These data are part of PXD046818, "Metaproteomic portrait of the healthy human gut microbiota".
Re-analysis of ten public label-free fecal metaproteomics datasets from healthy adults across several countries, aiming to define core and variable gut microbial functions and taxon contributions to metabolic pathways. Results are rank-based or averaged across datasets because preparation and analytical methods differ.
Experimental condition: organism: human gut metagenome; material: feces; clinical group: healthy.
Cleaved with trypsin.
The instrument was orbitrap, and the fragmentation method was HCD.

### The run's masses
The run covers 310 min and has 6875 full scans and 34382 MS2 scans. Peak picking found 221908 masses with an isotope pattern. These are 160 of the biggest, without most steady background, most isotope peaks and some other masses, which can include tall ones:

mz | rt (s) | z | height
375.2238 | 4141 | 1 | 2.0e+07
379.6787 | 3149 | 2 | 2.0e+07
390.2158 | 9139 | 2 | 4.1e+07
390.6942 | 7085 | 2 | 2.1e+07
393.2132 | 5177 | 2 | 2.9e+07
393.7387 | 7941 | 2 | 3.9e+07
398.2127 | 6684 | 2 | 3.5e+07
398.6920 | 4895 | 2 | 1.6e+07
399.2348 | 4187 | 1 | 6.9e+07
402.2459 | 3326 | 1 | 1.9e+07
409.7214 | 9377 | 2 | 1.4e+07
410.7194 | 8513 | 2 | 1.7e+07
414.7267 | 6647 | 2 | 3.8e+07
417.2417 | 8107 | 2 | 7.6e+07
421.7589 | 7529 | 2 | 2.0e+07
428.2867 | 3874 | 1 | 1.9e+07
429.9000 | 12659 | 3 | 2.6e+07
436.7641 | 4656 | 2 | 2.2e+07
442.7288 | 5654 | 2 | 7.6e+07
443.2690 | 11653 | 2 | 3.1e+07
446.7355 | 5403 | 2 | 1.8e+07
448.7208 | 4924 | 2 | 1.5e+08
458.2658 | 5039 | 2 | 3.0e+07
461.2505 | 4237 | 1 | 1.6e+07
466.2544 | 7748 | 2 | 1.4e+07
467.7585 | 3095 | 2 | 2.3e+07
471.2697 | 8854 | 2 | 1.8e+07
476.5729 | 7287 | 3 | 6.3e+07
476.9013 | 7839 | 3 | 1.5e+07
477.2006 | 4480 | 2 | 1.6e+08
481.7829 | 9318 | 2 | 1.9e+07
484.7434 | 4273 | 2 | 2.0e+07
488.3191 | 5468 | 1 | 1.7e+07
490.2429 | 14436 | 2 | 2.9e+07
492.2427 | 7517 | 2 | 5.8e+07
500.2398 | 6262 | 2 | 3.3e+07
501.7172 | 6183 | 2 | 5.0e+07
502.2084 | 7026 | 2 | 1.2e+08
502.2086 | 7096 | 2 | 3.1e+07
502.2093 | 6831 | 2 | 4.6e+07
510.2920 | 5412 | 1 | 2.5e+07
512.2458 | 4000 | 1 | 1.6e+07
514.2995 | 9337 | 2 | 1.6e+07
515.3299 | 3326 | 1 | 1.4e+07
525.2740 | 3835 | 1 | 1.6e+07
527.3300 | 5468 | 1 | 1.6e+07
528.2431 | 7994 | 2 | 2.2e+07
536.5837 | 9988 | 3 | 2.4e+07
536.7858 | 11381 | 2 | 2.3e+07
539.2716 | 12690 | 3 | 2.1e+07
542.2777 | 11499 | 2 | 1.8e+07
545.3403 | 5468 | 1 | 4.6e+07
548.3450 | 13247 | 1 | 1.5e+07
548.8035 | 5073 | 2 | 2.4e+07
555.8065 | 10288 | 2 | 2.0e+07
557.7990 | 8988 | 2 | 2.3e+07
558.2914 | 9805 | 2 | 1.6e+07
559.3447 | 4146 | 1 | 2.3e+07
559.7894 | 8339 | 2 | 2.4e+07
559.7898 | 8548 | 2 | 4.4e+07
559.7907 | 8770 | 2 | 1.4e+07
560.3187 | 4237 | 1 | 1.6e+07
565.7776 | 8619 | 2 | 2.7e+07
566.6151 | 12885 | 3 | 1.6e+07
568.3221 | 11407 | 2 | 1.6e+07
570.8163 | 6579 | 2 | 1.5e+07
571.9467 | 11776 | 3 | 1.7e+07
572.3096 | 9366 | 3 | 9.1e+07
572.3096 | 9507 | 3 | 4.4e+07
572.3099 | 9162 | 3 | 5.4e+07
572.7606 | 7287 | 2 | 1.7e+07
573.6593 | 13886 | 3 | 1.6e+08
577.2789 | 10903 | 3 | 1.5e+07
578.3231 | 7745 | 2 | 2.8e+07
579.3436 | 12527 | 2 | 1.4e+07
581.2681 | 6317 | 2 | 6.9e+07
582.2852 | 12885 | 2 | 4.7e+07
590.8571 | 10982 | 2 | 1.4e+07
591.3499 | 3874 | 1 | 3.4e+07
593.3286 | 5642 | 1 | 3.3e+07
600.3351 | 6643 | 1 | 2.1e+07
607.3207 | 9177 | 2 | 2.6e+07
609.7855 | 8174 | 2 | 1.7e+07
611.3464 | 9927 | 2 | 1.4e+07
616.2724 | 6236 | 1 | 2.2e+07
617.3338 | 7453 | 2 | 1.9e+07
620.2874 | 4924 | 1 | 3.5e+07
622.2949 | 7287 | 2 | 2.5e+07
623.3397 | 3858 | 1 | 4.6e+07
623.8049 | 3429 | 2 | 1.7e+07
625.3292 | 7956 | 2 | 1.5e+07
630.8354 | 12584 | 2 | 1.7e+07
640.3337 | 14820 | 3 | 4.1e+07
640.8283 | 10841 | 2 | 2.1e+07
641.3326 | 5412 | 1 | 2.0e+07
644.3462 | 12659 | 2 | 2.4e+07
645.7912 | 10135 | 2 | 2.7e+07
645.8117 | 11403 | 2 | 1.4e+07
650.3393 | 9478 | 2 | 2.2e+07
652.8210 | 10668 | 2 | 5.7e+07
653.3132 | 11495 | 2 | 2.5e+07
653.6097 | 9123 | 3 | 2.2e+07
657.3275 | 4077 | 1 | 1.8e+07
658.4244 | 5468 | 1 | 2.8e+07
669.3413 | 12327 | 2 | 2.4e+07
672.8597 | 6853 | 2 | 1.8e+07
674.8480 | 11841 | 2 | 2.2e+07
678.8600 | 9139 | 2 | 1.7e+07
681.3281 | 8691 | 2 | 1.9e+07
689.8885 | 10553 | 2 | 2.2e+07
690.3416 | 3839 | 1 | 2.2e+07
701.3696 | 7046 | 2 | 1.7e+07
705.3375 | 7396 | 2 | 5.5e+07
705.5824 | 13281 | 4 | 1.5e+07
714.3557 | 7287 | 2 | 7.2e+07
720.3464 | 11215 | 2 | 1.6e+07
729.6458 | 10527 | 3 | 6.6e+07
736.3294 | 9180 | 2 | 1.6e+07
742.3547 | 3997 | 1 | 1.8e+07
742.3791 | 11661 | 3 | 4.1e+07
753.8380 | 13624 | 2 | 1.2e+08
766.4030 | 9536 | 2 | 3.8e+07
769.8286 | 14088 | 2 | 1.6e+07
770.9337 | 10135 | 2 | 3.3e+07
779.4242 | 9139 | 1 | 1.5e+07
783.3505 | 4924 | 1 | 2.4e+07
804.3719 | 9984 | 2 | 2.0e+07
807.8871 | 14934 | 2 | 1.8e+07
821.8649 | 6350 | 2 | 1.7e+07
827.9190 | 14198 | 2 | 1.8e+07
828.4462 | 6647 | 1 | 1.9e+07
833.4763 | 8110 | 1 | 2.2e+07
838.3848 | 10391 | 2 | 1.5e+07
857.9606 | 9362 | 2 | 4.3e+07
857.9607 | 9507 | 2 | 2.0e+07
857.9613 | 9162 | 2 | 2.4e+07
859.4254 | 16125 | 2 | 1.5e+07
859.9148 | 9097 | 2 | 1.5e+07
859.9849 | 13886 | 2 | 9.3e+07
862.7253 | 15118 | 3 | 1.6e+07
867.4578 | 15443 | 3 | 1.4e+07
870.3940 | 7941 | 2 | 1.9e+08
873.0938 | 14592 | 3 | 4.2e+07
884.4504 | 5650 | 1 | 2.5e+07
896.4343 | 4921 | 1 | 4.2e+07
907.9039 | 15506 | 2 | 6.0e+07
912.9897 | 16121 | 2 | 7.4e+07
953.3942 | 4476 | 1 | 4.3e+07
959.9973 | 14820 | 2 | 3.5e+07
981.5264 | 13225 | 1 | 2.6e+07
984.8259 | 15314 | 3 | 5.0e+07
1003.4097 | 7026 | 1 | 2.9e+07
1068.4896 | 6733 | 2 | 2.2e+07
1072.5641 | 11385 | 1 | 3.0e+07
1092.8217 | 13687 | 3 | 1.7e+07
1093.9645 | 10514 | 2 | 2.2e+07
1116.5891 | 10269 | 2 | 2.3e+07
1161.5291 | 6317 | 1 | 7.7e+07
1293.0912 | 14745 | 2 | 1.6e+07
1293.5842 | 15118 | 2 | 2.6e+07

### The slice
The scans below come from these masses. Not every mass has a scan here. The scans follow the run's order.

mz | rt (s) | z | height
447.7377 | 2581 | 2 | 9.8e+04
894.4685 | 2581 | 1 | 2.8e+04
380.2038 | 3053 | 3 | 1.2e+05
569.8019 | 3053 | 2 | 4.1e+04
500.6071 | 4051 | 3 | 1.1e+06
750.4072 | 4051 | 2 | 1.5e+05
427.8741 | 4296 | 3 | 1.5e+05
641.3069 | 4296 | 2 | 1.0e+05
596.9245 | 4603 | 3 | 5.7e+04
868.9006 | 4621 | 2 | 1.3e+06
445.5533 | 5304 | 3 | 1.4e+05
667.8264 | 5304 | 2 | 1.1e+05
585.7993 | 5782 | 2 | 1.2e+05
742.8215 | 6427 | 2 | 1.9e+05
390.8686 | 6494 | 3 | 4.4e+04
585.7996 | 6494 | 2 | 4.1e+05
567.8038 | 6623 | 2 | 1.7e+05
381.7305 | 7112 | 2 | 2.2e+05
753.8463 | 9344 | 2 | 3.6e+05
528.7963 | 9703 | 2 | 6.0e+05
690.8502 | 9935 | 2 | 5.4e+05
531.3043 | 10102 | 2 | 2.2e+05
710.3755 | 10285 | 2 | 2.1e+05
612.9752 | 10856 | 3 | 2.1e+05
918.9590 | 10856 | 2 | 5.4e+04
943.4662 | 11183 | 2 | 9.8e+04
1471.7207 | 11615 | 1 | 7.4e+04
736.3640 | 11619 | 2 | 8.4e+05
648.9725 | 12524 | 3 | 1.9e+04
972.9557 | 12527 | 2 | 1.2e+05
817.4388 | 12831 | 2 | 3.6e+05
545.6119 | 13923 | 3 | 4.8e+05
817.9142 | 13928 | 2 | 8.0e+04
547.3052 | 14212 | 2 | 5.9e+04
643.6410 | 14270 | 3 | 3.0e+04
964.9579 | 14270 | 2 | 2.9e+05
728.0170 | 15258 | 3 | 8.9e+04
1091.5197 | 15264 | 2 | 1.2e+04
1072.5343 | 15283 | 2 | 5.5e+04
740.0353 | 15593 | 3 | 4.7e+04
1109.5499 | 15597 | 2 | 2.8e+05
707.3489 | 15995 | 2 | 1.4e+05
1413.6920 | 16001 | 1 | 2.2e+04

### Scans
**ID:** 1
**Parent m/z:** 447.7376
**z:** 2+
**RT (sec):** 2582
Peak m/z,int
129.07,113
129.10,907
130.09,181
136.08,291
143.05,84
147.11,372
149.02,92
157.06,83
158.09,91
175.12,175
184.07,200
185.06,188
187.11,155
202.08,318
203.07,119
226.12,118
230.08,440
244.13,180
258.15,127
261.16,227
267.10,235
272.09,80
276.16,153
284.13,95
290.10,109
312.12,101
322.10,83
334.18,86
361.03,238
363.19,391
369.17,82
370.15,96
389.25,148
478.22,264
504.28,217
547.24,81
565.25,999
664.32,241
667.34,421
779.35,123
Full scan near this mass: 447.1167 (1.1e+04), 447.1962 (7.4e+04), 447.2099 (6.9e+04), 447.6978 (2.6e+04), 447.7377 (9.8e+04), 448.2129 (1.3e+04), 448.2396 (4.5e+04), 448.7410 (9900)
Best match: AGVYDKNK, 99%
Identified fragments:
m/z 147.11: y1
m/z 261.16: y2
m/z 389.25: y3
m/z 504.28: y4
m/z 667.34: y5
m/z 334.18: y5^2+
m/z 129.07: b2
m/z 129.10: y1-18
m/z 130.09: y1-17
m/z 244.13: y2-17
m/z 136.08: imm Y
Probable co-eluting peptide: NDVSDSEK/2 at m/z 447.19, with b2 230.08, y2 276.16, y3 363.19, y4 478.22, y5 565.25, y6 664.32, y7 779.35

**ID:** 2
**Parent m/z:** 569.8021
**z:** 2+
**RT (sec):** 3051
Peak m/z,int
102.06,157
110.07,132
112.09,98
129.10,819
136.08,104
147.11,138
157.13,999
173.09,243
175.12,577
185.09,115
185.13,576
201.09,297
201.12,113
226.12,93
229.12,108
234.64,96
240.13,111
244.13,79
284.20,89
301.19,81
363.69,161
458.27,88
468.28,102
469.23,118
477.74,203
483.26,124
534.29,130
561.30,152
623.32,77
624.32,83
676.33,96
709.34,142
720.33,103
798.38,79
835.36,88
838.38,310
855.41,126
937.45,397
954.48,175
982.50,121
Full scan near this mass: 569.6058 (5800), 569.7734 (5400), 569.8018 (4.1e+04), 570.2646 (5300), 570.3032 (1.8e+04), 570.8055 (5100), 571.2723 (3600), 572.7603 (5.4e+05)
Best match: AIVEEEHRR, 99%
Identified fragments:
m/z 175.12: y1
m/z 468.28: y3
m/z 363.69: y5^2+
m/z 855.41: y6
m/z 954.48: y7
m/z 477.74: y7^2+
m/z 534.29: y8^2+
m/z 185.13: b2
m/z 284.20: b3
m/z 709.34: y5-17
m/z 838.38: y6-17
m/z 937.45: y7-17
m/z 469.23: y7-17^2+
m/z 157.13: a2
m/z 561.30: precursor-17^2+
m/z 201.12: internal VE-28
m/z 229.12: internal VE
m/z 102.06: imm E
m/z 110.07: imm H
m/z 112.09: imm R-17

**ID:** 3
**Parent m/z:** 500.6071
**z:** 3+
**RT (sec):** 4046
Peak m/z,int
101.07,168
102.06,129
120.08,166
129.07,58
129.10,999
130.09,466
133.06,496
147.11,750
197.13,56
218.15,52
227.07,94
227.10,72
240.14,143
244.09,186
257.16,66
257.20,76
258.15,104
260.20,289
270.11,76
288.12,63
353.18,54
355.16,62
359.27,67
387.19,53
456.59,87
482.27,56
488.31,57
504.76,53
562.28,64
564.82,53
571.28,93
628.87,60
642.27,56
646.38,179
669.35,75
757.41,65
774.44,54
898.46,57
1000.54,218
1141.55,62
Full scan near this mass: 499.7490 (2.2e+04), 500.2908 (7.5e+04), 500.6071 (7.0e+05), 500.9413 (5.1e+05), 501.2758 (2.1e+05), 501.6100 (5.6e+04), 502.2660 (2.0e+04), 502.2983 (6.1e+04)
Best match: DQKKPEQGTEVLK, 99%
Identified fragments:
m/z 147.11: y1
m/z 260.20: y2
m/z 359.27: y3
m/z 488.31: y4
m/z 646.38: y6
m/z 774.44: y7
m/z 1000.54: y9
m/z 564.82: y10^2+
m/z 628.87: y11^2+
m/z 244.09: b2
m/z 1141.55: b10
m/z 571.28: b10^2+
m/z 129.10: y1-18
m/z 130.09: y1-17
m/z 757.41: y7-17
m/z 227.07: b2-17
m/z 355.16: b3-17
m/z 562.28: b10-18^2+
m/z 227.10: internal PE
m/z 257.16: internal QK
m/z 257.20: internal KK
m/z 270.11: internal GTE-18
m/z 288.12: internal GTE
m/z 387.19: internal GTEV
m/z 642.27: internal PEQGTE
m/z 101.07: imm Q
m/z 102.06: imm E

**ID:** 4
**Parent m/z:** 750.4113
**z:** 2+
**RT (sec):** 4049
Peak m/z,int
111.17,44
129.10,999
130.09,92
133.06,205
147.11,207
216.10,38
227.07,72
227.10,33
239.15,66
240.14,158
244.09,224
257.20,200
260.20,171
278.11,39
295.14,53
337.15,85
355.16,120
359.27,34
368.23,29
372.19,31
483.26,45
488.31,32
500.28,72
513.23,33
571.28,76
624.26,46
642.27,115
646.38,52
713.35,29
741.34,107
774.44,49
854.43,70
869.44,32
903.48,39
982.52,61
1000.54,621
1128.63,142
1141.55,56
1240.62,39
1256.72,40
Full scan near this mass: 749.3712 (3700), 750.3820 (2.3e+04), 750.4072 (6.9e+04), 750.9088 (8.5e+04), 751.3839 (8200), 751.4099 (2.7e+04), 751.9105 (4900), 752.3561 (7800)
Same neutral mass as scan 3, in a different charge state and at about the same time. The peaks in common include scan 3's b10^2+, y1, y2, y3, y4, y6, y7 and y9.
Best match: DQKKPEQGTEVLK, 99%
Identified fragments:
m/z 147.11: y1
m/z 260.20: y2
m/z 359.27: y3
m/z 488.31: y4
m/z 646.38: y6
m/z 774.44: y7
m/z 903.48: y8
m/z 1000.54: y9
m/z 1128.63: y10
m/z 1256.72: y11
m/z 244.09: b2
m/z 372.19: b3
m/z 500.28: b4
m/z 854.43: b7
m/z 1141.55: b10
m/z 571.28: b10^2+
m/z 1240.62: b11
m/z 129.10: y1-18
m/z 130.09: y1-17
m/z 982.52: y9-18
m/z 227.07: b2-17
m/z 355.16: b3-17
m/z 483.26: b4-17
m/z 216.10: a2
m/z 227.10: internal PE
m/z 257.20: internal KK
m/z 513.23: internal PEQGT
m/z 642.27: internal PEQGTE

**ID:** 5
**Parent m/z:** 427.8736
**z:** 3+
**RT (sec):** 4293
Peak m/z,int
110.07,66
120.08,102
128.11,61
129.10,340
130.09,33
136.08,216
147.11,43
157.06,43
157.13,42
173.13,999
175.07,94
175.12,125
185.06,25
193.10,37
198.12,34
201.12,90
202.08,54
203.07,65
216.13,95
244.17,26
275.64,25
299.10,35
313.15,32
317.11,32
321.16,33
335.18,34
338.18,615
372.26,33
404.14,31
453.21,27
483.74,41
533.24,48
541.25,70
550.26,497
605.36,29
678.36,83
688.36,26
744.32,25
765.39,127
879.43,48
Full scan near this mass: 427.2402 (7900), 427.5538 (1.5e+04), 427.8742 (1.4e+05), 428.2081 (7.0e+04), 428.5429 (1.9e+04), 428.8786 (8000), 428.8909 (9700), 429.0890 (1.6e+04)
Best match: SIDSNSKPDYR, 99%
Identified fragments:
m/z 175.12: y1
m/z 338.18: y2
m/z 453.21: y3
m/z 550.26: y4
m/z 275.64: y4^2+
m/z 678.36: y5
m/z 765.39: y6
m/z 879.43: y7
m/z 483.74: y8^2+
m/z 541.25: y9^2+
m/z 201.12: b2
m/z 321.16: y2-17
m/z 533.24: y4-17
m/z 173.13: a2
m/z 175.07: internal DS-28
m/z 185.06: internal DS-18
m/z 198.12: internal SK-18
m/z 202.08: internal SN
m/z 203.07: internal DS
m/z 216.13: internal SK
m/z 299.10: internal DSN-18
m/z 317.11: internal DSN
m/z 404.14: internal DSNS
m/z 136.08: imm Y

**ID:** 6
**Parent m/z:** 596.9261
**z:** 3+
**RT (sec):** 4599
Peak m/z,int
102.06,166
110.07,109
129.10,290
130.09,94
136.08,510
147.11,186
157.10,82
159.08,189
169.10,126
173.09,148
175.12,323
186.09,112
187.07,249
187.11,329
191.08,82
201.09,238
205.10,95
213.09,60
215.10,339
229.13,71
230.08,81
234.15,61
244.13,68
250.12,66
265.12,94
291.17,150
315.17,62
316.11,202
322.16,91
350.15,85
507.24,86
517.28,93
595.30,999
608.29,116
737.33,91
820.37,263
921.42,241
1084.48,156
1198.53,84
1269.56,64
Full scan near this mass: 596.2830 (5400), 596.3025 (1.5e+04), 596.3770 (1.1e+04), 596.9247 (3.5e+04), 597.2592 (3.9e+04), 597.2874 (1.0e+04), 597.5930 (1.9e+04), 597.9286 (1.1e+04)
Best match: unknown

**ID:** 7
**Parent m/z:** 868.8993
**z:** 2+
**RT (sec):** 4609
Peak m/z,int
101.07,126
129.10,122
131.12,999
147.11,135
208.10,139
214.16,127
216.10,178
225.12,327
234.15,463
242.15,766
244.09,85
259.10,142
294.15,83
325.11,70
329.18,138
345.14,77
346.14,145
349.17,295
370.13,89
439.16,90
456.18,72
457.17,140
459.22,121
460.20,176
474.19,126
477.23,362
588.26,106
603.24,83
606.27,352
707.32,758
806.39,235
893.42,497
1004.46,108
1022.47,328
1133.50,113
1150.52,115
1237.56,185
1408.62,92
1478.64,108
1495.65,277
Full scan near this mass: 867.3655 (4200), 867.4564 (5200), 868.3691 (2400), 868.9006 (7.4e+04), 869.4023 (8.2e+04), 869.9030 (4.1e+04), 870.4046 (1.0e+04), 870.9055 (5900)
Best match: LQSGNSQESVTEQDSK, 99%
Identified fragments:
m/z 147.11: y1
m/z 234.15: y2
m/z 349.17: y3
m/z 477.23: y4
m/z 606.27: y5
m/z 707.32: y6
m/z 806.39: y7
m/z 893.42: y8
m/z 1022.47: y9
m/z 1150.52: y10
m/z 1237.56: y11
m/z 1408.62: y13
m/z 1495.65: y14
m/z 242.15: b2
m/z 329.18: b3
m/z 129.10: y1-18
m/z 459.22: y4-18
m/z 460.20: y4-17
m/z 588.26: y5-18
m/z 1004.46: y9-18
m/z 1133.50: y10-17
m/z 1478.64: y14-17
m/z 225.12: b2-17
m/z 214.16: a2
m/z 216.10: internal QS
m/z 244.09: internal QD
m/z 259.10: internal SGN
m/z 345.14: internal SQE
m/z 346.14: internal SGNS
m/z 101.07: imm Q

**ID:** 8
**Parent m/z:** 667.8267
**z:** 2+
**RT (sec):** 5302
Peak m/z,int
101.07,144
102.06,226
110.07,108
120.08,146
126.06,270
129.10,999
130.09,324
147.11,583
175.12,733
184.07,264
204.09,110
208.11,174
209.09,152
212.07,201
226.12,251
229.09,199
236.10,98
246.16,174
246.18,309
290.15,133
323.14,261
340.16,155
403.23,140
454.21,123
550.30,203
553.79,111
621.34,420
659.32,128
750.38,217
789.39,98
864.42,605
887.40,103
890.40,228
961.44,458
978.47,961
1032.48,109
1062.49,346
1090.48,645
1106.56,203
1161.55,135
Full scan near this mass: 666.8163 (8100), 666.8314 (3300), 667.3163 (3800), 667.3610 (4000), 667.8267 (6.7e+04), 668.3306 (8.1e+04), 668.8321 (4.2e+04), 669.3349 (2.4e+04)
Best match: NNKNNEAFLDR, 99%
Identified fragments:
m/z 175.12: y1
m/z 290.15: y2
m/z 403.23: y3
m/z 550.30: y4
m/z 621.34: y5
m/z 750.38: y6
m/z 864.42: y7
m/z 978.47: y8
m/z 1106.56: y9
m/z 553.79: y9^2+
m/z 229.09: b2
m/z 961.44: y8-17
m/z 212.07: b2-17
m/z 340.16: b3-17
m/z 454.21: b4-17
m/z 659.32: precursor-17^2+
m/z 102.06: imm E
m/z 120.08: imm F

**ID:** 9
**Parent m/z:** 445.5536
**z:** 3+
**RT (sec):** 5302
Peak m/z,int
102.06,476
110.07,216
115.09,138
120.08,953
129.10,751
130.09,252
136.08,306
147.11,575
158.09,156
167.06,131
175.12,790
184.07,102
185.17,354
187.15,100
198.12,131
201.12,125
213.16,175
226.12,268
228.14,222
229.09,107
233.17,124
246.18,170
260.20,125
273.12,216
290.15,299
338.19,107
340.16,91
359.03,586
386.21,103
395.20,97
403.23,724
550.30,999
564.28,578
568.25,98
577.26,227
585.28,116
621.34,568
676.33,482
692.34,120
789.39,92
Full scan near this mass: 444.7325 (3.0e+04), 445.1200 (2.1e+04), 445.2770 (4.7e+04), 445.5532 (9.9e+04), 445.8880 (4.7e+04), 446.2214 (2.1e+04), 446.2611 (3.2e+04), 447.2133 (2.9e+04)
Same neutral mass as scan 8, at another charge and at about the same time. Recurring here: that scan's b2, y1, y2, y3, y4 and y5.
Best match: NNKNNEAFLDR, 99%
Identified fragments:
m/z 175.12: y1
m/z 290.15: y2
m/z 403.23: y3
m/z 550.30: y4
m/z 621.34: y5
m/z 229.09: b2
m/z 585.28: b5
m/z 158.09: y1-17
m/z 273.12: y2-17
m/z 386.21: y3-17
m/z 340.16: b3-17
m/z 568.25: b5-17
m/z 102.06: imm E
m/z 120.08: imm F

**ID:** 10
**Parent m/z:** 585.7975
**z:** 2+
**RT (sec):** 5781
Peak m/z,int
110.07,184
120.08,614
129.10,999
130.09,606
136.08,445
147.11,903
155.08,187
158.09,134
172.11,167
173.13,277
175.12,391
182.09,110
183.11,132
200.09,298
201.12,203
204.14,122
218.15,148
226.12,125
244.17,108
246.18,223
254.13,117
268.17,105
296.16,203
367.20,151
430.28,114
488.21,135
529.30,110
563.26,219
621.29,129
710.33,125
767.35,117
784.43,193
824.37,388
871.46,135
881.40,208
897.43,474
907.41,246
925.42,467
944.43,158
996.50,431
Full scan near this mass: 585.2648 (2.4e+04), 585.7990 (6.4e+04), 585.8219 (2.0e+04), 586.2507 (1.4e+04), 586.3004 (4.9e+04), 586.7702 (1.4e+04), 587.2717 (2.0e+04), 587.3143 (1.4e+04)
Best match: NRYEFGGSIK, 99%
Identified fragments:
m/z 147.11: y1
m/z 563.26: b4
m/z 710.33: b5
m/z 767.35: b6
m/z 824.37: b7
m/z 129.10: y1-18
m/z 130.09: y1-17
m/z 296.16: y6-17^2+
m/z 254.13: b2-17
m/z 120.08: imm F
m/z 136.08: imm Y

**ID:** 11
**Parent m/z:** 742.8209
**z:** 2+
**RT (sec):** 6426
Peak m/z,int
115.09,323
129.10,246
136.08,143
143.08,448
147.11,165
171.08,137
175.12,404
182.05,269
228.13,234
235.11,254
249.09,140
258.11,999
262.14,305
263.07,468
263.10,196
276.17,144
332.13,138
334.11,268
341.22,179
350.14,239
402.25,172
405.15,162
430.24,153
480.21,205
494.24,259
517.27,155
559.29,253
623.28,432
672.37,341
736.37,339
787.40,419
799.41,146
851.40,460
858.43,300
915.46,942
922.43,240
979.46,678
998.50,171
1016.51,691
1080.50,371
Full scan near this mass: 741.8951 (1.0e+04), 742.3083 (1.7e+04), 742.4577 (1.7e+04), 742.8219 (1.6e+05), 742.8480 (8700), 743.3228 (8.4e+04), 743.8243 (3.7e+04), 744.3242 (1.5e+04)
Best match: AADM[Oxidation]TGADIEAM[Oxidation]TR, 99%
Identified fragments:
m/z 175.12: y1
m/z 276.17: y2
m/z 494.24: y4
m/z 623.28: y5
m/z 736.37: y6
m/z 851.40: y7
m/z 922.43: y8
m/z 979.46: y9
m/z 1080.50: y10
m/z 143.08: b2
m/z 258.11: b3
m/z 405.15: b4
m/z 430.24: y4-64
m/z 559.29: y5-64
m/z 672.37: y6-64
m/z 787.40: y7-64
m/z 858.43: y8-64
m/z 915.46: y9-64
m/z 1016.51: y10-64
m/z 115.09: a2
m/z 249.09: internal M[Oxidation]T
m/z 263.07: internal DM[Oxidation]
m/z 334.11: internal ADM[Oxidation]

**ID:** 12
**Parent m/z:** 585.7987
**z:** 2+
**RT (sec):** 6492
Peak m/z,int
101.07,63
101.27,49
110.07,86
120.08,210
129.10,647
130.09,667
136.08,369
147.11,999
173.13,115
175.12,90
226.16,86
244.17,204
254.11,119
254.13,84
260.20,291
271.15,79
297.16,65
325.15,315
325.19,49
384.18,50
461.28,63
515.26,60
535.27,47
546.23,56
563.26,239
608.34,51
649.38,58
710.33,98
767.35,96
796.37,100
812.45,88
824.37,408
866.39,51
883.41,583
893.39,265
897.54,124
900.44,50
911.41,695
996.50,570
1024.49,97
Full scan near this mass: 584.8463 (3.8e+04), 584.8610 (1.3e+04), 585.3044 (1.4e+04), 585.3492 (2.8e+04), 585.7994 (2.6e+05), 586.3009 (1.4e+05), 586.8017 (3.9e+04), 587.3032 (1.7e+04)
Same precursor as scan 10, but 12 min later. The peaks in common include that scan's b4, b5, b6, b7 and y1.
Best match: NRYEFGGSIK, 99%
Identified fragments:
m/z 147.11: y1
m/z 260.20: y2
m/z 461.28: y5
m/z 608.34: y6
m/z 900.44: y8
m/z 271.15: b2
m/z 563.26: b4
m/z 710.33: b5
m/z 767.35: b6
m/z 384.18: b6^2+
m/z 824.37: b7
m/z 911.41: b8
m/z 1024.49: b9
m/z 129.10: y1-18
m/z 130.09: y1-17
m/z 546.23: b4-17
m/z 893.39: b8-18
m/z 535.27: a4
m/z 796.37: a7
m/z 883.41: a8
m/z 996.50: a9
m/z 120.08: imm F
m/z 136.08: imm Y

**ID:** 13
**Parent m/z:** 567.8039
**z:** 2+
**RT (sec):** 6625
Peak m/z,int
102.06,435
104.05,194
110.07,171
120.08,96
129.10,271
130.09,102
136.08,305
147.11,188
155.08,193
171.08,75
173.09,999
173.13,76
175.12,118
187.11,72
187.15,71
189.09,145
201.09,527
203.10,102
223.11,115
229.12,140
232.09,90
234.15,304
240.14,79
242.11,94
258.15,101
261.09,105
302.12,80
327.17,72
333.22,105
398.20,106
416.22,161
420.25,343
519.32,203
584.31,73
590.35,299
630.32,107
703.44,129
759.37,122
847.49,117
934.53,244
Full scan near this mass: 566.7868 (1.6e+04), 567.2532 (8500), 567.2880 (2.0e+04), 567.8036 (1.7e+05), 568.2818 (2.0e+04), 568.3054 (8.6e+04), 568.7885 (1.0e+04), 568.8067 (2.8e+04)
Best match: AESGSLAVSVSK, 99%
Identified fragments:
m/z 147.11: y1
m/z 234.15: y2
m/z 333.22: y3
m/z 420.25: y4
m/z 519.32: y5
m/z 590.35: y6
m/z 703.44: y7
m/z 847.49: y9
m/z 934.53: y10
m/z 201.09: b2
m/z 129.10: y1-18
m/z 130.09: y1-17
m/z 173.09: a2
m/z 187.11: internal VS
m/z 232.09: internal SGS
m/z 240.14: internal GSL-18
m/z 258.15: internal GSL
m/z 102.06: imm E

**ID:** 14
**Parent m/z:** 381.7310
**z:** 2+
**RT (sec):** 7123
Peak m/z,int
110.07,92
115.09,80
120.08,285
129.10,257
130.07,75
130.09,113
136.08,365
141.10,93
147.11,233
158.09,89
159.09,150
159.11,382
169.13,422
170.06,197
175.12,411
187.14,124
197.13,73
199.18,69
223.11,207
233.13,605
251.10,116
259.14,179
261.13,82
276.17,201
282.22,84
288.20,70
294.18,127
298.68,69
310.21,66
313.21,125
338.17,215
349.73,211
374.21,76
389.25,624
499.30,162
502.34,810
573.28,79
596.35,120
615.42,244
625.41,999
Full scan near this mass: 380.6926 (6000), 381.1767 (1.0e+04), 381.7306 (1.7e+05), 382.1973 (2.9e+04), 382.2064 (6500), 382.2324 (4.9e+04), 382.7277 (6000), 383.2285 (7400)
Best match: IM[Oxidation]LGKGK, 25%
Identified fragments:
m/z 147.11: y1
m/z 389.25: y4
m/z 502.34: y5
m/z 261.13: b2
m/z 374.21: b3
m/z 129.10: y1-18
m/z 130.09: y1-17
m/z 197.13: b2-64
m/z 310.21: b3-64
m/z 233.13: a2
m/z 349.73: precursor-64^2+

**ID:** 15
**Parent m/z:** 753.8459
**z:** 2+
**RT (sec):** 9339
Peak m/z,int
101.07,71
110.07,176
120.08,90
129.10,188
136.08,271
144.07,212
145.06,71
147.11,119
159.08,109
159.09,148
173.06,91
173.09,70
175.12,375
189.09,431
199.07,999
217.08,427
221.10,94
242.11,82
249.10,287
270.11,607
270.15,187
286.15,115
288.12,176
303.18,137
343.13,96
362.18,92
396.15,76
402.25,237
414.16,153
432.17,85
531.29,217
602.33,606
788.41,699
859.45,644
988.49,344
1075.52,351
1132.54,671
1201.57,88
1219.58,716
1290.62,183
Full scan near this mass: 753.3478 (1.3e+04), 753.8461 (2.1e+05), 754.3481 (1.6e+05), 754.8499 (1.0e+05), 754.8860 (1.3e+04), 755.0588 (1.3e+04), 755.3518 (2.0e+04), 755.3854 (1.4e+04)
Best match: DTASGSEAWAEVQR, 99%
Identified fragments:
m/z 175.12: y1
m/z 303.18: y2
m/z 402.25: y3
m/z 531.29: y4
m/z 602.33: y5
m/z 788.41: y6
m/z 859.45: y7
m/z 988.49: y8
m/z 1075.52: y9
m/z 1132.54: y10
m/z 1219.58: y11
m/z 1290.62: y12
m/z 217.08: b2
m/z 288.12: b3
m/z 432.17: b5
m/z 286.15: y2-17
m/z 1201.57: y11-18
m/z 199.07: b2-18
m/z 270.11: b3-18
m/z 414.16: b5-18
m/z 189.09: a2
m/z 145.06: internal SG
m/z 159.08: internal AS
m/z 173.09: internal TA
m/z 101.07: imm Q
m/z 159.09: imm W

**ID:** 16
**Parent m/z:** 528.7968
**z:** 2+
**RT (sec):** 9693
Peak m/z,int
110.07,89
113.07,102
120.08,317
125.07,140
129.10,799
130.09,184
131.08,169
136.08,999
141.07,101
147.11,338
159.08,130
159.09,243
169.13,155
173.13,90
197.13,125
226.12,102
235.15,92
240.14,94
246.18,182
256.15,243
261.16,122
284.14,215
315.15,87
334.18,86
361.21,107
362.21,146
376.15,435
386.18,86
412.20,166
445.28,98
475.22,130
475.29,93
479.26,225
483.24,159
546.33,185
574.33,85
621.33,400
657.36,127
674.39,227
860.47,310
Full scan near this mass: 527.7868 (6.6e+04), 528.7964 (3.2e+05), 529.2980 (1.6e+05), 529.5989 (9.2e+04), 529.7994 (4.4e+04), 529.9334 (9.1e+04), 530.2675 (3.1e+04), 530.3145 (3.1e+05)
Best match: VPWQALTNK, 99%
Identified fragments:
m/z 147.11: y1
m/z 261.16: y2
m/z 362.21: y3
m/z 475.29: y4
m/z 546.33: y5
m/z 674.39: y6
m/z 860.47: y7
m/z 479.26: y8^2+
m/z 197.13: b2
m/z 129.10: y1-18
m/z 130.09: y1-17
m/z 657.36: y6-17
m/z 169.13: a2
m/z 386.18: internal WQA
m/z 412.20: internal PWQ
m/z 483.24: internal PWQA
m/z 159.09: imm W

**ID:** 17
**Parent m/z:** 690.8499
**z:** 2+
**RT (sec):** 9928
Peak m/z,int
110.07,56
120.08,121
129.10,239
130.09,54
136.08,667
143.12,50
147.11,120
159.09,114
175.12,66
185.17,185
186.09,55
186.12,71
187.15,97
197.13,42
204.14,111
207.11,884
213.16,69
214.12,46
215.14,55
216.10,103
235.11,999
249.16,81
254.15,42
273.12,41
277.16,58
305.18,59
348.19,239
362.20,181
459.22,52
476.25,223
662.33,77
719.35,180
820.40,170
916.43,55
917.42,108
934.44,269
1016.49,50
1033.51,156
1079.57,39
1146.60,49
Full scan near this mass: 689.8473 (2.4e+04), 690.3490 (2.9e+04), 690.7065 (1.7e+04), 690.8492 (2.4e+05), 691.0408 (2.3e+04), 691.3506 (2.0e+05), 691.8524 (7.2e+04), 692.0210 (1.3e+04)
Best match: AYLVNTGWNGTGK, 99%
Identified fragments:
m/z 147.11: y1
m/z 204.14: y2
m/z 305.18: y3
m/z 362.20: y4
m/z 476.25: y5
m/z 662.33: y6
m/z 719.35: y7
m/z 820.40: y8
m/z 934.44: y9
m/z 1033.51: y10
m/z 1146.60: y11
m/z 235.11: b2
m/z 348.19: b3
m/z 129.10: y1-18
m/z 130.09: y1-17
m/z 186.12: y2-18
m/z 459.22: y5-17
m/z 916.43: y9-18
m/z 917.42: y9-17
m/z 1016.49: y10-17
m/z 207.11: a2
m/z 185.17: internal LV-28
m/z 213.16: internal LV
m/z 214.12: internal VN
m/z 216.10: internal NT
m/z 249.16: internal YL-28
m/z 273.12: internal NTG
m/z 277.16: internal YL
m/z 136.08: imm Y
m/z 159.09: imm W

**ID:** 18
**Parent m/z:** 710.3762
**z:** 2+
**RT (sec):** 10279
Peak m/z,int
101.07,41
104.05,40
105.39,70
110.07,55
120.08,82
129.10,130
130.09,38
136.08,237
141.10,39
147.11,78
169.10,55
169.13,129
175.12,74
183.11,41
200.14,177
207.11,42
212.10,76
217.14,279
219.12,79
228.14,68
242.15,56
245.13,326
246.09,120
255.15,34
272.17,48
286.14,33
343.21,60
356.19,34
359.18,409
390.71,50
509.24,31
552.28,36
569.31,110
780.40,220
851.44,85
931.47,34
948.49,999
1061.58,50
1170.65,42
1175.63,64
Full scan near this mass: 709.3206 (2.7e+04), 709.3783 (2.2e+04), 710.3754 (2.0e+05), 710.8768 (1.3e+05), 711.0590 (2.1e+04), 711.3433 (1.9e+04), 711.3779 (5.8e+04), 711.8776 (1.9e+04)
Best match: LMNLPAPNPEAPR, 99%
Identified fragments:
m/z 175.12: y1
m/z 272.17: y2
m/z 343.21: y3
m/z 780.40: y7
m/z 390.71: y7^2+
m/z 1061.58: y10
m/z 1175.63: y11
m/z 245.13: b2
m/z 359.18: b3
m/z 851.44: b8
m/z 948.49: b9
m/z 255.15: y2-17
m/z 931.47: b9-17
m/z 217.14: a2
m/z 141.10: internal PA-28
m/z 169.10: internal PA
m/z 200.14: internal NL-28
m/z 212.10: internal PN
m/z 228.14: internal NL
m/z 246.09: internal MN
m/z 509.24: internal PNPEA
m/z 104.05: imm M

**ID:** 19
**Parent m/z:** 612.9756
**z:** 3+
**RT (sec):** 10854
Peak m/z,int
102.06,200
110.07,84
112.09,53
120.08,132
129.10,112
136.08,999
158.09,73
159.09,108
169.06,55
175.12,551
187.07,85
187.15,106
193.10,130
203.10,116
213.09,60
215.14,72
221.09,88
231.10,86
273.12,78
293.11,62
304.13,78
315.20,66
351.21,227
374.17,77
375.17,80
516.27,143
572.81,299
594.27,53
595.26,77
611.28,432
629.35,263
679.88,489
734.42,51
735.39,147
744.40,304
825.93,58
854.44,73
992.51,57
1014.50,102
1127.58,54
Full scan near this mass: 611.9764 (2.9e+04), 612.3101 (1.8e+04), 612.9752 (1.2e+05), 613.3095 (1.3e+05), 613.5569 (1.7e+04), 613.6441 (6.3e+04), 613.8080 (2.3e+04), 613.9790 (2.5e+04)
Best match: EGYETLLNTDLRQER, 99%
Identified fragments:
m/z 175.12: y1
m/z 351.21: y5^2+
m/z 516.27: y8^2+
m/z 572.81: y9^2+
m/z 629.35: y10^2+
m/z 679.88: y11^2+
m/z 744.40: y12^2+
m/z 825.93: y13^2+
m/z 854.44: y14^2+
m/z 187.07: b2
m/z 158.09: y1-17
m/z 1014.50: y8-17
m/z 1127.58: y9-17
m/z 735.39: y12-18^2+
m/z 169.06: b2-18
m/z 102.06: a1
m/z 187.15: internal TL-28
m/z 193.10: internal GY-28
m/z 203.10: internal ET-28
m/z 213.09: internal ET-18
m/z 215.14: internal TL
m/z 221.09: internal GY
m/z 231.10: internal ET
m/z 293.11: internal YE
m/z 112.09: imm R-17
m/z 136.08: imm Y

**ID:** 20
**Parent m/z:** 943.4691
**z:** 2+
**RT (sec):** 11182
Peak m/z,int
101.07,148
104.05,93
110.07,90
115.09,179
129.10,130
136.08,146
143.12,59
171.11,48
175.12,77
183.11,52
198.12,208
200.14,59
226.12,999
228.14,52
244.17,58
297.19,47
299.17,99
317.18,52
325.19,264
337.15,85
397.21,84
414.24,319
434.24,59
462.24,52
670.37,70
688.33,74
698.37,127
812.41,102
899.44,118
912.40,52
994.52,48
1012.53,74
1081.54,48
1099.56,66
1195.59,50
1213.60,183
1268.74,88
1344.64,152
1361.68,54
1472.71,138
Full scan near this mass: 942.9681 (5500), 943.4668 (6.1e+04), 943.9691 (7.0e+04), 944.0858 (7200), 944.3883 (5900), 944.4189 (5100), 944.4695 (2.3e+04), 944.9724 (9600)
Best match: AGLGYVHNSLSNMQPQVA, 99%
Identified fragments:
m/z 317.18: y3
m/z 414.24: y4
m/z 299.17: b4
m/z 462.24: b5
m/z 698.37: b7
m/z 812.41: b8
m/z 899.44: b9
m/z 1012.53: b10
m/z 1099.56: b11
m/z 1213.60: b12
m/z 1344.64: b13
m/z 1472.71: b14
m/z 171.11: y2-18
m/z 397.21: y4-17
m/z 994.52: b10-18
m/z 1081.54: b11-18
m/z 1195.59: b12-18
m/z 101.07: a2
m/z 434.24: a5
m/z 670.37: a7
m/z 198.12: internal QP-28
m/z 200.14: internal QV-28
m/z 226.12: internal QP
m/z 228.14: internal QV
m/z 325.19: internal PQV
m/z 104.05: imm M
m/z 110.07: imm H
m/z 136.08: imm Y

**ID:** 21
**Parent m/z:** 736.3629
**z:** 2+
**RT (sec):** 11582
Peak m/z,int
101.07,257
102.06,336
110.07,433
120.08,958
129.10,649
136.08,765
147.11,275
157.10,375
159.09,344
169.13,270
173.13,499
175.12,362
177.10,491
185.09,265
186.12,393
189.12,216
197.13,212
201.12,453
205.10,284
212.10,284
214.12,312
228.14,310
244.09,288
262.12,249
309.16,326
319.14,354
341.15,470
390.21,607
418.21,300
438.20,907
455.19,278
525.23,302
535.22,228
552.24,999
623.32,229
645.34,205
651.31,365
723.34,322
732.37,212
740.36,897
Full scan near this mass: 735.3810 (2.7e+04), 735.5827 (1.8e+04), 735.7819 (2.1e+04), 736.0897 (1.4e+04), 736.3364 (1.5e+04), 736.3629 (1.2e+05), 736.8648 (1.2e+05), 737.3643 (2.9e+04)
Best match: GFGGVQVSPPNENVA, 99%
Identified fragments:
m/z 189.12: y2
m/z 740.36: y7
m/z 205.10: b2
m/z 262.12: b3
m/z 319.14: b4
m/z 418.21: b5
m/z 645.34: b7
m/z 732.37: b8
m/z 723.34: y7-17
m/z 177.10: a2
m/z 390.21: a5
m/z 214.12: internal GGV
m/z 309.16: internal PPN
m/z 341.15: internal PNE
m/z 438.20: internal PPNE
m/z 455.19: internal PNEN
m/z 552.24: internal PPNEN
m/z 651.31: internal PPNENV
m/z 101.07: imm Q
m/z 102.06: imm E
m/z 120.08: imm F

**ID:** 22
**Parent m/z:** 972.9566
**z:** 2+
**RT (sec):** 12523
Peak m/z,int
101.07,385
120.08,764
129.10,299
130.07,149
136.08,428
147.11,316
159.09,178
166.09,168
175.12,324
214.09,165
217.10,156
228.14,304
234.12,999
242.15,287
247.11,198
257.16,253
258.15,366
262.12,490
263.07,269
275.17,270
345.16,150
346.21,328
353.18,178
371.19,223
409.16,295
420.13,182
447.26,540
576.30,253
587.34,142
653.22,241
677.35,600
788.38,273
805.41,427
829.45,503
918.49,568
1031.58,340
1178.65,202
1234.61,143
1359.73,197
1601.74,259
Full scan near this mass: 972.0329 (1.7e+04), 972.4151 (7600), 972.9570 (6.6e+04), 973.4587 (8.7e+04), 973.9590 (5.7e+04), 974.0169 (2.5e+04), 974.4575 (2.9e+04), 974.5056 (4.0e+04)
Best match: NFM[Oxidation]DENFLLQTETAQK, 99%
Identified fragments:
m/z 147.11: y1
m/z 275.17: y2
m/z 346.21: y3
m/z 447.26: y4
m/z 576.30: y5
m/z 677.35: y6
m/z 805.41: y7
m/z 918.49: y8
m/z 1031.58: y9
m/z 1178.65: y10
m/z 262.12: b2
m/z 409.16: b3
m/z 653.22: b5
m/z 129.10: y1-18
m/z 257.16: y2-18
m/z 258.15: y2-17
m/z 788.38: y7-17
m/z 345.16: b3-64
m/z 234.12: a2
m/z 242.15: internal LQ
m/z 263.07: internal M[Oxidation]D
m/z 101.07: imm Q
m/z 120.08: imm F

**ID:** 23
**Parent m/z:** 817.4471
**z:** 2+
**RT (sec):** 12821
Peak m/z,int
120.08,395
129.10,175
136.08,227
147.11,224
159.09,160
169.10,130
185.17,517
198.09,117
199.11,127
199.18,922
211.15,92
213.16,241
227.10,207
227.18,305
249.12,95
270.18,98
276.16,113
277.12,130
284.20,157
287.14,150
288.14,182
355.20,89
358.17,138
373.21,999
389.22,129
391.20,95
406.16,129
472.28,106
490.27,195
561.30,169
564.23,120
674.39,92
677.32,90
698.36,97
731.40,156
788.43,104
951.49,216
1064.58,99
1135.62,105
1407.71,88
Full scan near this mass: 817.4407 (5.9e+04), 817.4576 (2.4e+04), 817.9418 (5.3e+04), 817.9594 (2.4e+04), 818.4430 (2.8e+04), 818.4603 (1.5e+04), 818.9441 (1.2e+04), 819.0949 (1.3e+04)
Best match: IIGTFEEITASVPEK, 90%
Identified fragments:
m/z 147.11: y1
m/z 276.16: y2
m/z 373.21: y3
m/z 472.28: y4
m/z 731.40: y7
m/z 1407.71: y13
m/z 227.18: b2
m/z 284.20: b3
m/z 129.10: y1-18
m/z 355.20: y3-18
m/z 199.18: a2
m/z 199.11: internal PE-28
m/z 227.10: internal PE
m/z 249.12: internal TF
m/z 277.12: internal FE
m/z 406.16: internal FEE
m/z 120.08: imm F

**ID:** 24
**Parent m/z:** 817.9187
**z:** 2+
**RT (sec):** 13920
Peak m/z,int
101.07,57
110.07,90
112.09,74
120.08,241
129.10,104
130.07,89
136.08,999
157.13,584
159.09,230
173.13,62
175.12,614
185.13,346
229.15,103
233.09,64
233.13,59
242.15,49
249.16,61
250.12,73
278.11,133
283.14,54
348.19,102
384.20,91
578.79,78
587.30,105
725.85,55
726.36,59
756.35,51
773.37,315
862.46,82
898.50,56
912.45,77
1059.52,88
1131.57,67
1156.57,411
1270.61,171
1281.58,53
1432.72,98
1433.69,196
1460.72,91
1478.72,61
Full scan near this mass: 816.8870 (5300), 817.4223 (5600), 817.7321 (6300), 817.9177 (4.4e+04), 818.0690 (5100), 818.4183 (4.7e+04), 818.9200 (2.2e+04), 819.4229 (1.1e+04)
Best match: AIYNPFRPWWER, 85%
Identified fragments:
m/z 175.12: y1
m/z 773.37: y5
m/z 587.30: y8^2+
m/z 725.85: y10^2+
m/z 185.13: b2
m/z 348.19: b3
m/z 862.46: b7
m/z 1460.72: b11
m/z 756.35: y5-17
m/z 912.45: y6-17
m/z 1059.52: y7-17
m/z 1156.57: y8-17
m/z 578.79: y8-17^2+
m/z 1270.61: y9-17
m/z 157.13: a2
m/z 1432.72: a11
m/z 250.12: internal YN-28
m/z 278.11: internal YN
m/z 112.09: imm R-17
m/z 120.08: imm F
m/z 136.08: imm Y
m/z 159.09: imm W
m/z 726.36: y10^2+ M+1

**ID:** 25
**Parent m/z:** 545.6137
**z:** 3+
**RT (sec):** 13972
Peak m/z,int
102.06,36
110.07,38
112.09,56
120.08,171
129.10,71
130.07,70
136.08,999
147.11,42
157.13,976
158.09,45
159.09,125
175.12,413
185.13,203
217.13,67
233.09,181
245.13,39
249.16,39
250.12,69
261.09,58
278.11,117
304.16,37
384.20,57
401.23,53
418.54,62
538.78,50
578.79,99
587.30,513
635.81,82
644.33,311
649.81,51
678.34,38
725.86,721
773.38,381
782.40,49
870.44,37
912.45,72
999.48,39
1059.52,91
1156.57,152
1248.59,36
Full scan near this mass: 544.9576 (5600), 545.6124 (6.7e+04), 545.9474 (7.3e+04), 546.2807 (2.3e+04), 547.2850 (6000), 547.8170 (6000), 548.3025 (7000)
The same neutral mass as scan 24, in a different charge state. The peaks in common include scan 24's b2, y1, y5, y8^2+ and y10^2+.
Best match: AIYNPFRPWWER, 99%
Identified fragments:
m/z 175.12: y1
m/z 304.16: y2
m/z 773.38: y5
m/z 538.78: y7^2+
m/z 587.30: y8^2+
m/z 644.33: y9^2+
m/z 725.86: y10^2+
m/z 782.40: y11^2+
m/z 185.13: b2
m/z 158.09: y1-17
m/z 912.45: y6-17
m/z 1059.52: y7-17
m/z 1156.57: y8-17
m/z 578.79: y8-17^2+
m/z 635.81: y9-17^2+
m/z 157.13: a2
m/z 217.13: internal PF-28
m/z 245.13: internal PF
m/z 250.12: internal YN-28
m/z 278.11: internal YN
m/z 401.23: internal PFR
m/z 870.44: internal PFRPWW
m/z 102.06: imm E
m/z 112.09: imm R-17
m/z 120.08: imm F
m/z 136.08: imm Y
m/z 159.09: imm W

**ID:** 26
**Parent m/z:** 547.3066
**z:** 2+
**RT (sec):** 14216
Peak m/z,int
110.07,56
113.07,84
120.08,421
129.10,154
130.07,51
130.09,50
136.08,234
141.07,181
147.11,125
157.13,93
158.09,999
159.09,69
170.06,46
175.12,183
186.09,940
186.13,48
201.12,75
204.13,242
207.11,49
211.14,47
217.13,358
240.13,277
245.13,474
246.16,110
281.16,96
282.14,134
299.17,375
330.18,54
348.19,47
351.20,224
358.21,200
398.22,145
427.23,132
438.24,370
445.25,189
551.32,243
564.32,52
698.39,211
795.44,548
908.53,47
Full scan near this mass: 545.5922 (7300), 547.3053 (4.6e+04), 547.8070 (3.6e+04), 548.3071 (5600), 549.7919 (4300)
Best match: unassigned

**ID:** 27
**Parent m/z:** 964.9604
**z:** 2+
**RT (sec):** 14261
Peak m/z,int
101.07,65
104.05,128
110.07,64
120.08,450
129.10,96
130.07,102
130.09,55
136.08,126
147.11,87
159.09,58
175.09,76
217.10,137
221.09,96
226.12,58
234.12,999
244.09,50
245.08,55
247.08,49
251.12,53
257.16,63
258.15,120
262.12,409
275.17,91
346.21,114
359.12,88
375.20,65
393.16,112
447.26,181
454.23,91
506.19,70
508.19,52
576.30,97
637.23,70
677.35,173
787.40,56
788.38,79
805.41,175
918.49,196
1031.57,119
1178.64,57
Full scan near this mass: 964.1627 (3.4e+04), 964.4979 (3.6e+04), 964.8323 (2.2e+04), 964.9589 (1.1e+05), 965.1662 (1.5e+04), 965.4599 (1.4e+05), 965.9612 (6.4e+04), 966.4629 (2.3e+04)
Compared with scan 22, the neutral mass is about 15.99 Da lighter. The peaks in common include scan 22's y3, y4, y5, y6, y7, y8, y9 and y10. Moved by the same mass: that scan's b3 to 393.16, b5 to 637.23.
Best match: NFMDENFLLQTETAQK, 99%
Identified fragments:
m/z 147.11: y1
m/z 275.17: y2
m/z 346.21: y3
m/z 447.26: y4
m/z 576.30: y5
m/z 677.35: y6
m/z 805.41: y7
m/z 918.49: y8
m/z 1031.57: y9
m/z 1178.64: y10
m/z 262.12: b2
m/z 393.16: b3
m/z 508.19: b4
m/z 637.23: b5
m/z 129.10: y1-18
m/z 130.09: y1-17
m/z 257.16: y2-18
m/z 258.15: y2-17
m/z 787.40: y7-18
m/z 788.38: y7-17
m/z 234.12: a2
m/z 244.09: internal EN
m/z 245.08: internal DE
m/z 247.08: internal MD
m/z 359.12: internal DEN
m/z 375.20: internal NFL
m/z 506.19: internal DENF
m/z 101.07: imm Q
m/z 104.05: imm M
m/z 120.08: imm F

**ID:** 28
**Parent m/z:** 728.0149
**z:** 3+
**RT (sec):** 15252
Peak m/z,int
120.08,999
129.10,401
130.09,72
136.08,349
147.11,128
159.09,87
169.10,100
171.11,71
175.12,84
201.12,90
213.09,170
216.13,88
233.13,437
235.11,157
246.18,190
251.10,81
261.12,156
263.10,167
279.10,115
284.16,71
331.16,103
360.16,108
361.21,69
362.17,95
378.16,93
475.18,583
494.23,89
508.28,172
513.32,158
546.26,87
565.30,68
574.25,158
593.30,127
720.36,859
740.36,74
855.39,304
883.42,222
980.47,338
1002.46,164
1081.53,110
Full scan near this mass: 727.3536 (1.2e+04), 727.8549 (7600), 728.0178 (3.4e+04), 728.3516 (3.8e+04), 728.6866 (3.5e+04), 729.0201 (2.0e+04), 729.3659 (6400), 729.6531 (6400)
Best match: SKDYVFDFVTPYPDFDVK, 99%
Identified fragments:
m/z 147.11: y1
m/z 246.18: y2
m/z 361.21: y3
m/z 508.28: y4
m/z 720.36: y6
m/z 883.42: y7
m/z 980.47: y8
m/z 1081.53: y9
m/z 216.13: b2
m/z 331.16: b3
m/z 494.23: b4
m/z 593.30: b5
m/z 740.36: b6
m/z 855.39: b7
m/z 1002.46: b8
m/z 129.10: y1-18
m/z 130.09: y1-17
m/z 362.17: b6-17^2+
m/z 565.30: a5
m/z 201.12: internal VT
m/z 213.09: internal PD
m/z 233.13: internal PY-28
m/z 235.11: internal FD-28
m/z 251.10: internal DY-28
m/z 261.12: internal PY
m/z 263.10: internal FD
m/z 279.10: internal DY
m/z 360.16: internal PDF
m/z 378.16: internal DYV
m/z 475.18: internal PDFD
m/z 574.25: internal PDFDV
m/z 120.08: imm F
m/z 136.08: imm Y

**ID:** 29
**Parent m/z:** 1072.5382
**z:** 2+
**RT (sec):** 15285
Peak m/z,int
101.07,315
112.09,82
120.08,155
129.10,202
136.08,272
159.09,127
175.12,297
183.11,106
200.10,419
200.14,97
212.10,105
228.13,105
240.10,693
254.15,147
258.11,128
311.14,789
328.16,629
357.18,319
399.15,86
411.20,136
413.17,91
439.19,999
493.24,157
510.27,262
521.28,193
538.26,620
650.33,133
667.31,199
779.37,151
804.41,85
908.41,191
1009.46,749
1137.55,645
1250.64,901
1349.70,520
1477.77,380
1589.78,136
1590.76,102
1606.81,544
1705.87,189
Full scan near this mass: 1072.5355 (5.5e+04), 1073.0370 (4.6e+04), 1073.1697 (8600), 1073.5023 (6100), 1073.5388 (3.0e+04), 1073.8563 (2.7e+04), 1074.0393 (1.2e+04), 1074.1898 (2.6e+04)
Best match: [Gln->pyro-Glu]-QQAQVEQVLKTEEEQFAR, 99%
Identified fragments:
m/z 175.12: y1
m/z 521.28: y4
m/z 650.33: y5
m/z 779.37: y6
m/z 908.41: y7
m/z 1009.46: y8
m/z 1137.55: y9
m/z 1250.64: y10
m/z 1349.70: y11
m/z 1477.77: y12
m/z 1606.81: y13
m/z 1705.87: y14
m/z 240.10: b2
m/z 311.14: b3
m/z 439.19: b4
m/z 538.26: b5
m/z 667.31: b6
m/z 1589.78: y13-17
m/z 212.10: a2
m/z 411.20: a4
m/z 510.27: a5
m/z 200.10: internal QA
m/z 200.14: internal QV-28
m/z 228.13: internal QV
m/z 258.11: internal EQ
m/z 328.16: internal QAQ
m/z 357.18: internal QVE
m/z 101.07: imm Q
m/z 112.09: imm R-17
m/z 120.08: imm F

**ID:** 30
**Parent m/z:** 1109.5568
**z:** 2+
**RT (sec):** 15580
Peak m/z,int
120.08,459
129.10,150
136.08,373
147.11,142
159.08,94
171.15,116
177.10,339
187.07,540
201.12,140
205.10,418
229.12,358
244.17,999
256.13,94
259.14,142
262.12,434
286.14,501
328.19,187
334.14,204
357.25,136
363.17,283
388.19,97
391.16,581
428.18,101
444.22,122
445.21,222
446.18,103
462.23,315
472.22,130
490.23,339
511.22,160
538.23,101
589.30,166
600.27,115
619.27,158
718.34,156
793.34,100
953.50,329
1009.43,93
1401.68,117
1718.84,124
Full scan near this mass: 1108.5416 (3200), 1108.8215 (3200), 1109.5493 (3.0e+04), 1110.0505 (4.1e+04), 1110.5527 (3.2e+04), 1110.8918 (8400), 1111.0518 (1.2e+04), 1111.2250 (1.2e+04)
Best match: GFGEVVEVASSAEATYTYIPK, 99%
Identified fragments:
m/z 147.11: y1
m/z 244.17: y2
m/z 357.25: y3
m/z 1401.68: y13
m/z 205.10: b2
m/z 262.12: b3
m/z 391.16: b4
m/z 490.23: b5
m/z 589.30: b6
m/z 718.34: b7
m/z 129.10: y1-18
m/z 472.22: b5-18
m/z 177.10: a2
m/z 363.17: a4
m/z 462.23: a5
m/z 159.08: internal AS
m/z 187.07: internal GE
m/z 201.12: internal EV-28
m/z 229.12: internal EV
m/z 286.14: internal GEV
m/z 328.19: internal EVV
m/z 334.14: internal FGE
m/z 428.18: internal YTY
m/z 120.08: imm F
m/z 136.08: imm Y

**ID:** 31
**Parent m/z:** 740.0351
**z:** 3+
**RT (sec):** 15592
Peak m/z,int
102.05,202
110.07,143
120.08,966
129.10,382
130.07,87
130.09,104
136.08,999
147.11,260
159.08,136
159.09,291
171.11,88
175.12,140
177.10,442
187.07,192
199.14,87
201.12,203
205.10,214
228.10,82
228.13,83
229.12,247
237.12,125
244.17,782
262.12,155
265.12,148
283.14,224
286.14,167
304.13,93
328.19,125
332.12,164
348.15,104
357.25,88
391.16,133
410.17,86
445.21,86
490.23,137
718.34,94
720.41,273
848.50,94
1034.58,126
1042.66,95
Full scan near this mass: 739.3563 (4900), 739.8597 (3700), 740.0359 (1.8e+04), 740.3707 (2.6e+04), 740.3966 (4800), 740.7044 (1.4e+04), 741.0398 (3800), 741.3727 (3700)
Same neutral mass as scan 30, in a different charge state and at about the same time. Shared peaks include scan 30's b2, b3, b4, b5, b7, y1, y2 and y3.
Best match: GFGEVVEVASSAEATYTYIPK, 90%
Identified fragments:
m/z 147.11: y1
m/z 244.17: y2
m/z 357.25: y3
m/z 205.10: b2
m/z 262.12: b3
m/z 391.16: b4
m/z 490.23: b5
m/z 718.34: b7
m/z 129.10: y1-18
m/z 130.09: y1-17
m/z 177.10: a2
m/z 159.08: internal AS
m/z 171.11: internal VA
m/z 187.07: internal GE
m/z 199.14: internal VV
m/z 201.12: internal EV-28
m/z 229.12: internal EV
m/z 237.12: internal TY-28
m/z 265.12: internal TY
m/z 286.14: internal GEV
m/z 328.19: internal EVV
m/z 102.05: imm E
m/z 120.08: imm F
m/z 136.08: imm Y

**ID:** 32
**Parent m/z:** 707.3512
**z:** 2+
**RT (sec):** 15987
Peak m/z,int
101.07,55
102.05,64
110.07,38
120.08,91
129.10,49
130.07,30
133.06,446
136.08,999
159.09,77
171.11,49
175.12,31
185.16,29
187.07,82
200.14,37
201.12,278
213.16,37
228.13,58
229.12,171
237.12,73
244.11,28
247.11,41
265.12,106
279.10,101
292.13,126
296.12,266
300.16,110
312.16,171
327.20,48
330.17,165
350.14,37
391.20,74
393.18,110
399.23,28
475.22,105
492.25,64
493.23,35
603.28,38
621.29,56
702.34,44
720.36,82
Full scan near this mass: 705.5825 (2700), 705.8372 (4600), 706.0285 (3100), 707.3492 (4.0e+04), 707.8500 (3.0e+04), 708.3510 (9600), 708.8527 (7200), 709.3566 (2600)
Best match: DLTYQVVLGEYN, 99%
Identified fragments:
m/z 133.06: y1
m/z 296.12: y2
m/z 229.12: b2
m/z 330.17: b3
m/z 493.23: b4
m/z 621.29: b5
m/z 720.36: b6
m/z 279.10: y2-17
m/z 312.16: b3-18
m/z 475.22: b4-18
m/z 603.28: b5-18
m/z 702.34: b6-18
m/z 201.12: a2
m/z 171.11: internal LG
m/z 185.16: internal VL-28
m/z 187.07: internal GE
m/z 200.14: internal QV-28
m/z 213.16: internal VL
m/z 228.13: internal QV
m/z 237.12: internal TY-28
m/z 247.11: internal TY-18
m/z 265.12: internal TY
m/z 292.13: internal YQ
m/z 300.16: internal LGE
m/z 327.20: internal QVV
m/z 350.14: internal GEY
m/z 391.20: internal YQV
m/z 393.18: internal TYQ
m/z 399.23: internal VLGE
m/z 492.25: internal TYQV
m/z 101.07: imm Q
m/z 102.05: imm E
m/z 136.08: imm Y

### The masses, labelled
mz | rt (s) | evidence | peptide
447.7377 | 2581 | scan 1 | AGVYDKNK
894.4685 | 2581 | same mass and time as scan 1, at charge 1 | AGVYDKNK
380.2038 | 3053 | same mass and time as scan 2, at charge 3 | AIVEEEHRR
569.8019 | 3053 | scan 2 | AIVEEEHRR
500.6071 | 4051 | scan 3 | DQKKPEQGTEVLK
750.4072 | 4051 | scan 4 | DQKKPEQGTEVLK
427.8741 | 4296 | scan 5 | SIDSNSKPDYR
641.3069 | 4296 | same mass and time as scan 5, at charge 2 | SIDSNSKPDYR
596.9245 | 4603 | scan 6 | unknown
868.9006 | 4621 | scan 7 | LQSGNSQESVTEQDSK
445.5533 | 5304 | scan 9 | NNKNNEAFLDR
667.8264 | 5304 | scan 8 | NNKNNEAFLDR
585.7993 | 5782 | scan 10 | NRYEFGGSIK
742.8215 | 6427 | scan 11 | AADM[Oxidation]TGADIEAM[Oxidation]TR
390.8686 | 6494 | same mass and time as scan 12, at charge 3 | NRYEFGGSIK
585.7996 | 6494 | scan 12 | NRYEFGGSIK
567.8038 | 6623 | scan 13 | AESGSLAVSVSK
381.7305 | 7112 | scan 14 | IM[Oxidation]LGKGK (only a guess)
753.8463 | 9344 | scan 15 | DTASGSEAWAEVQR
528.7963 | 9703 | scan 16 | VPWQALTNK
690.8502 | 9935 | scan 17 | AYLVNTGWNGTGK
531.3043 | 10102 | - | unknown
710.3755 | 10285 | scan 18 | LMNLPAPNPEAPR
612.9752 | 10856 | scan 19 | EGYETLLNTDLRQER
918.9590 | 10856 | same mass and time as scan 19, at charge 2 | EGYETLLNTDLRQER
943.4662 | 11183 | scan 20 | AGLGYVHNSLSNMQPQVA
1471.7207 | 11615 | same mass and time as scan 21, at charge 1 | GFGGVQVSPPNENVA
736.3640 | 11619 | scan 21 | GFGGVQVSPPNENVA
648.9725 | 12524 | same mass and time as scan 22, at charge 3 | NFM[Oxidation]DENFLLQTETAQK
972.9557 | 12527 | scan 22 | NFM[Oxidation]DENFLLQTETAQK
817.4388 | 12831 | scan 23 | IIGTFEEITASVPEK
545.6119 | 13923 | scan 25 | AIYNPFRPWWER
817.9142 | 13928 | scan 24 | AIYNPFRPWWER
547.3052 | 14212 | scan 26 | unknown
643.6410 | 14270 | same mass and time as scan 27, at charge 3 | NFMDENFLLQTETAQK
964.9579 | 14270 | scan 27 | NFMDENFLLQTETAQK
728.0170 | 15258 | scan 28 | SKDYVFDFVTPYPDFDVK
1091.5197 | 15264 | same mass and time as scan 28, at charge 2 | SKDYVFDFVTPYPDFDVK
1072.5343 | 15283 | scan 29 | [Gln->pyro-Glu]-QQAQVEQVLKTEEEQFAR
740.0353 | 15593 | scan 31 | GFGEVVEVASSAEATYTYIPK
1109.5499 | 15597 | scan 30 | GFGEVVEVASSAEATYTYIPK
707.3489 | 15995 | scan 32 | DLTYQVVLGEYN
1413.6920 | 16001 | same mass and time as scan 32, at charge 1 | DLTYQVVLGEYN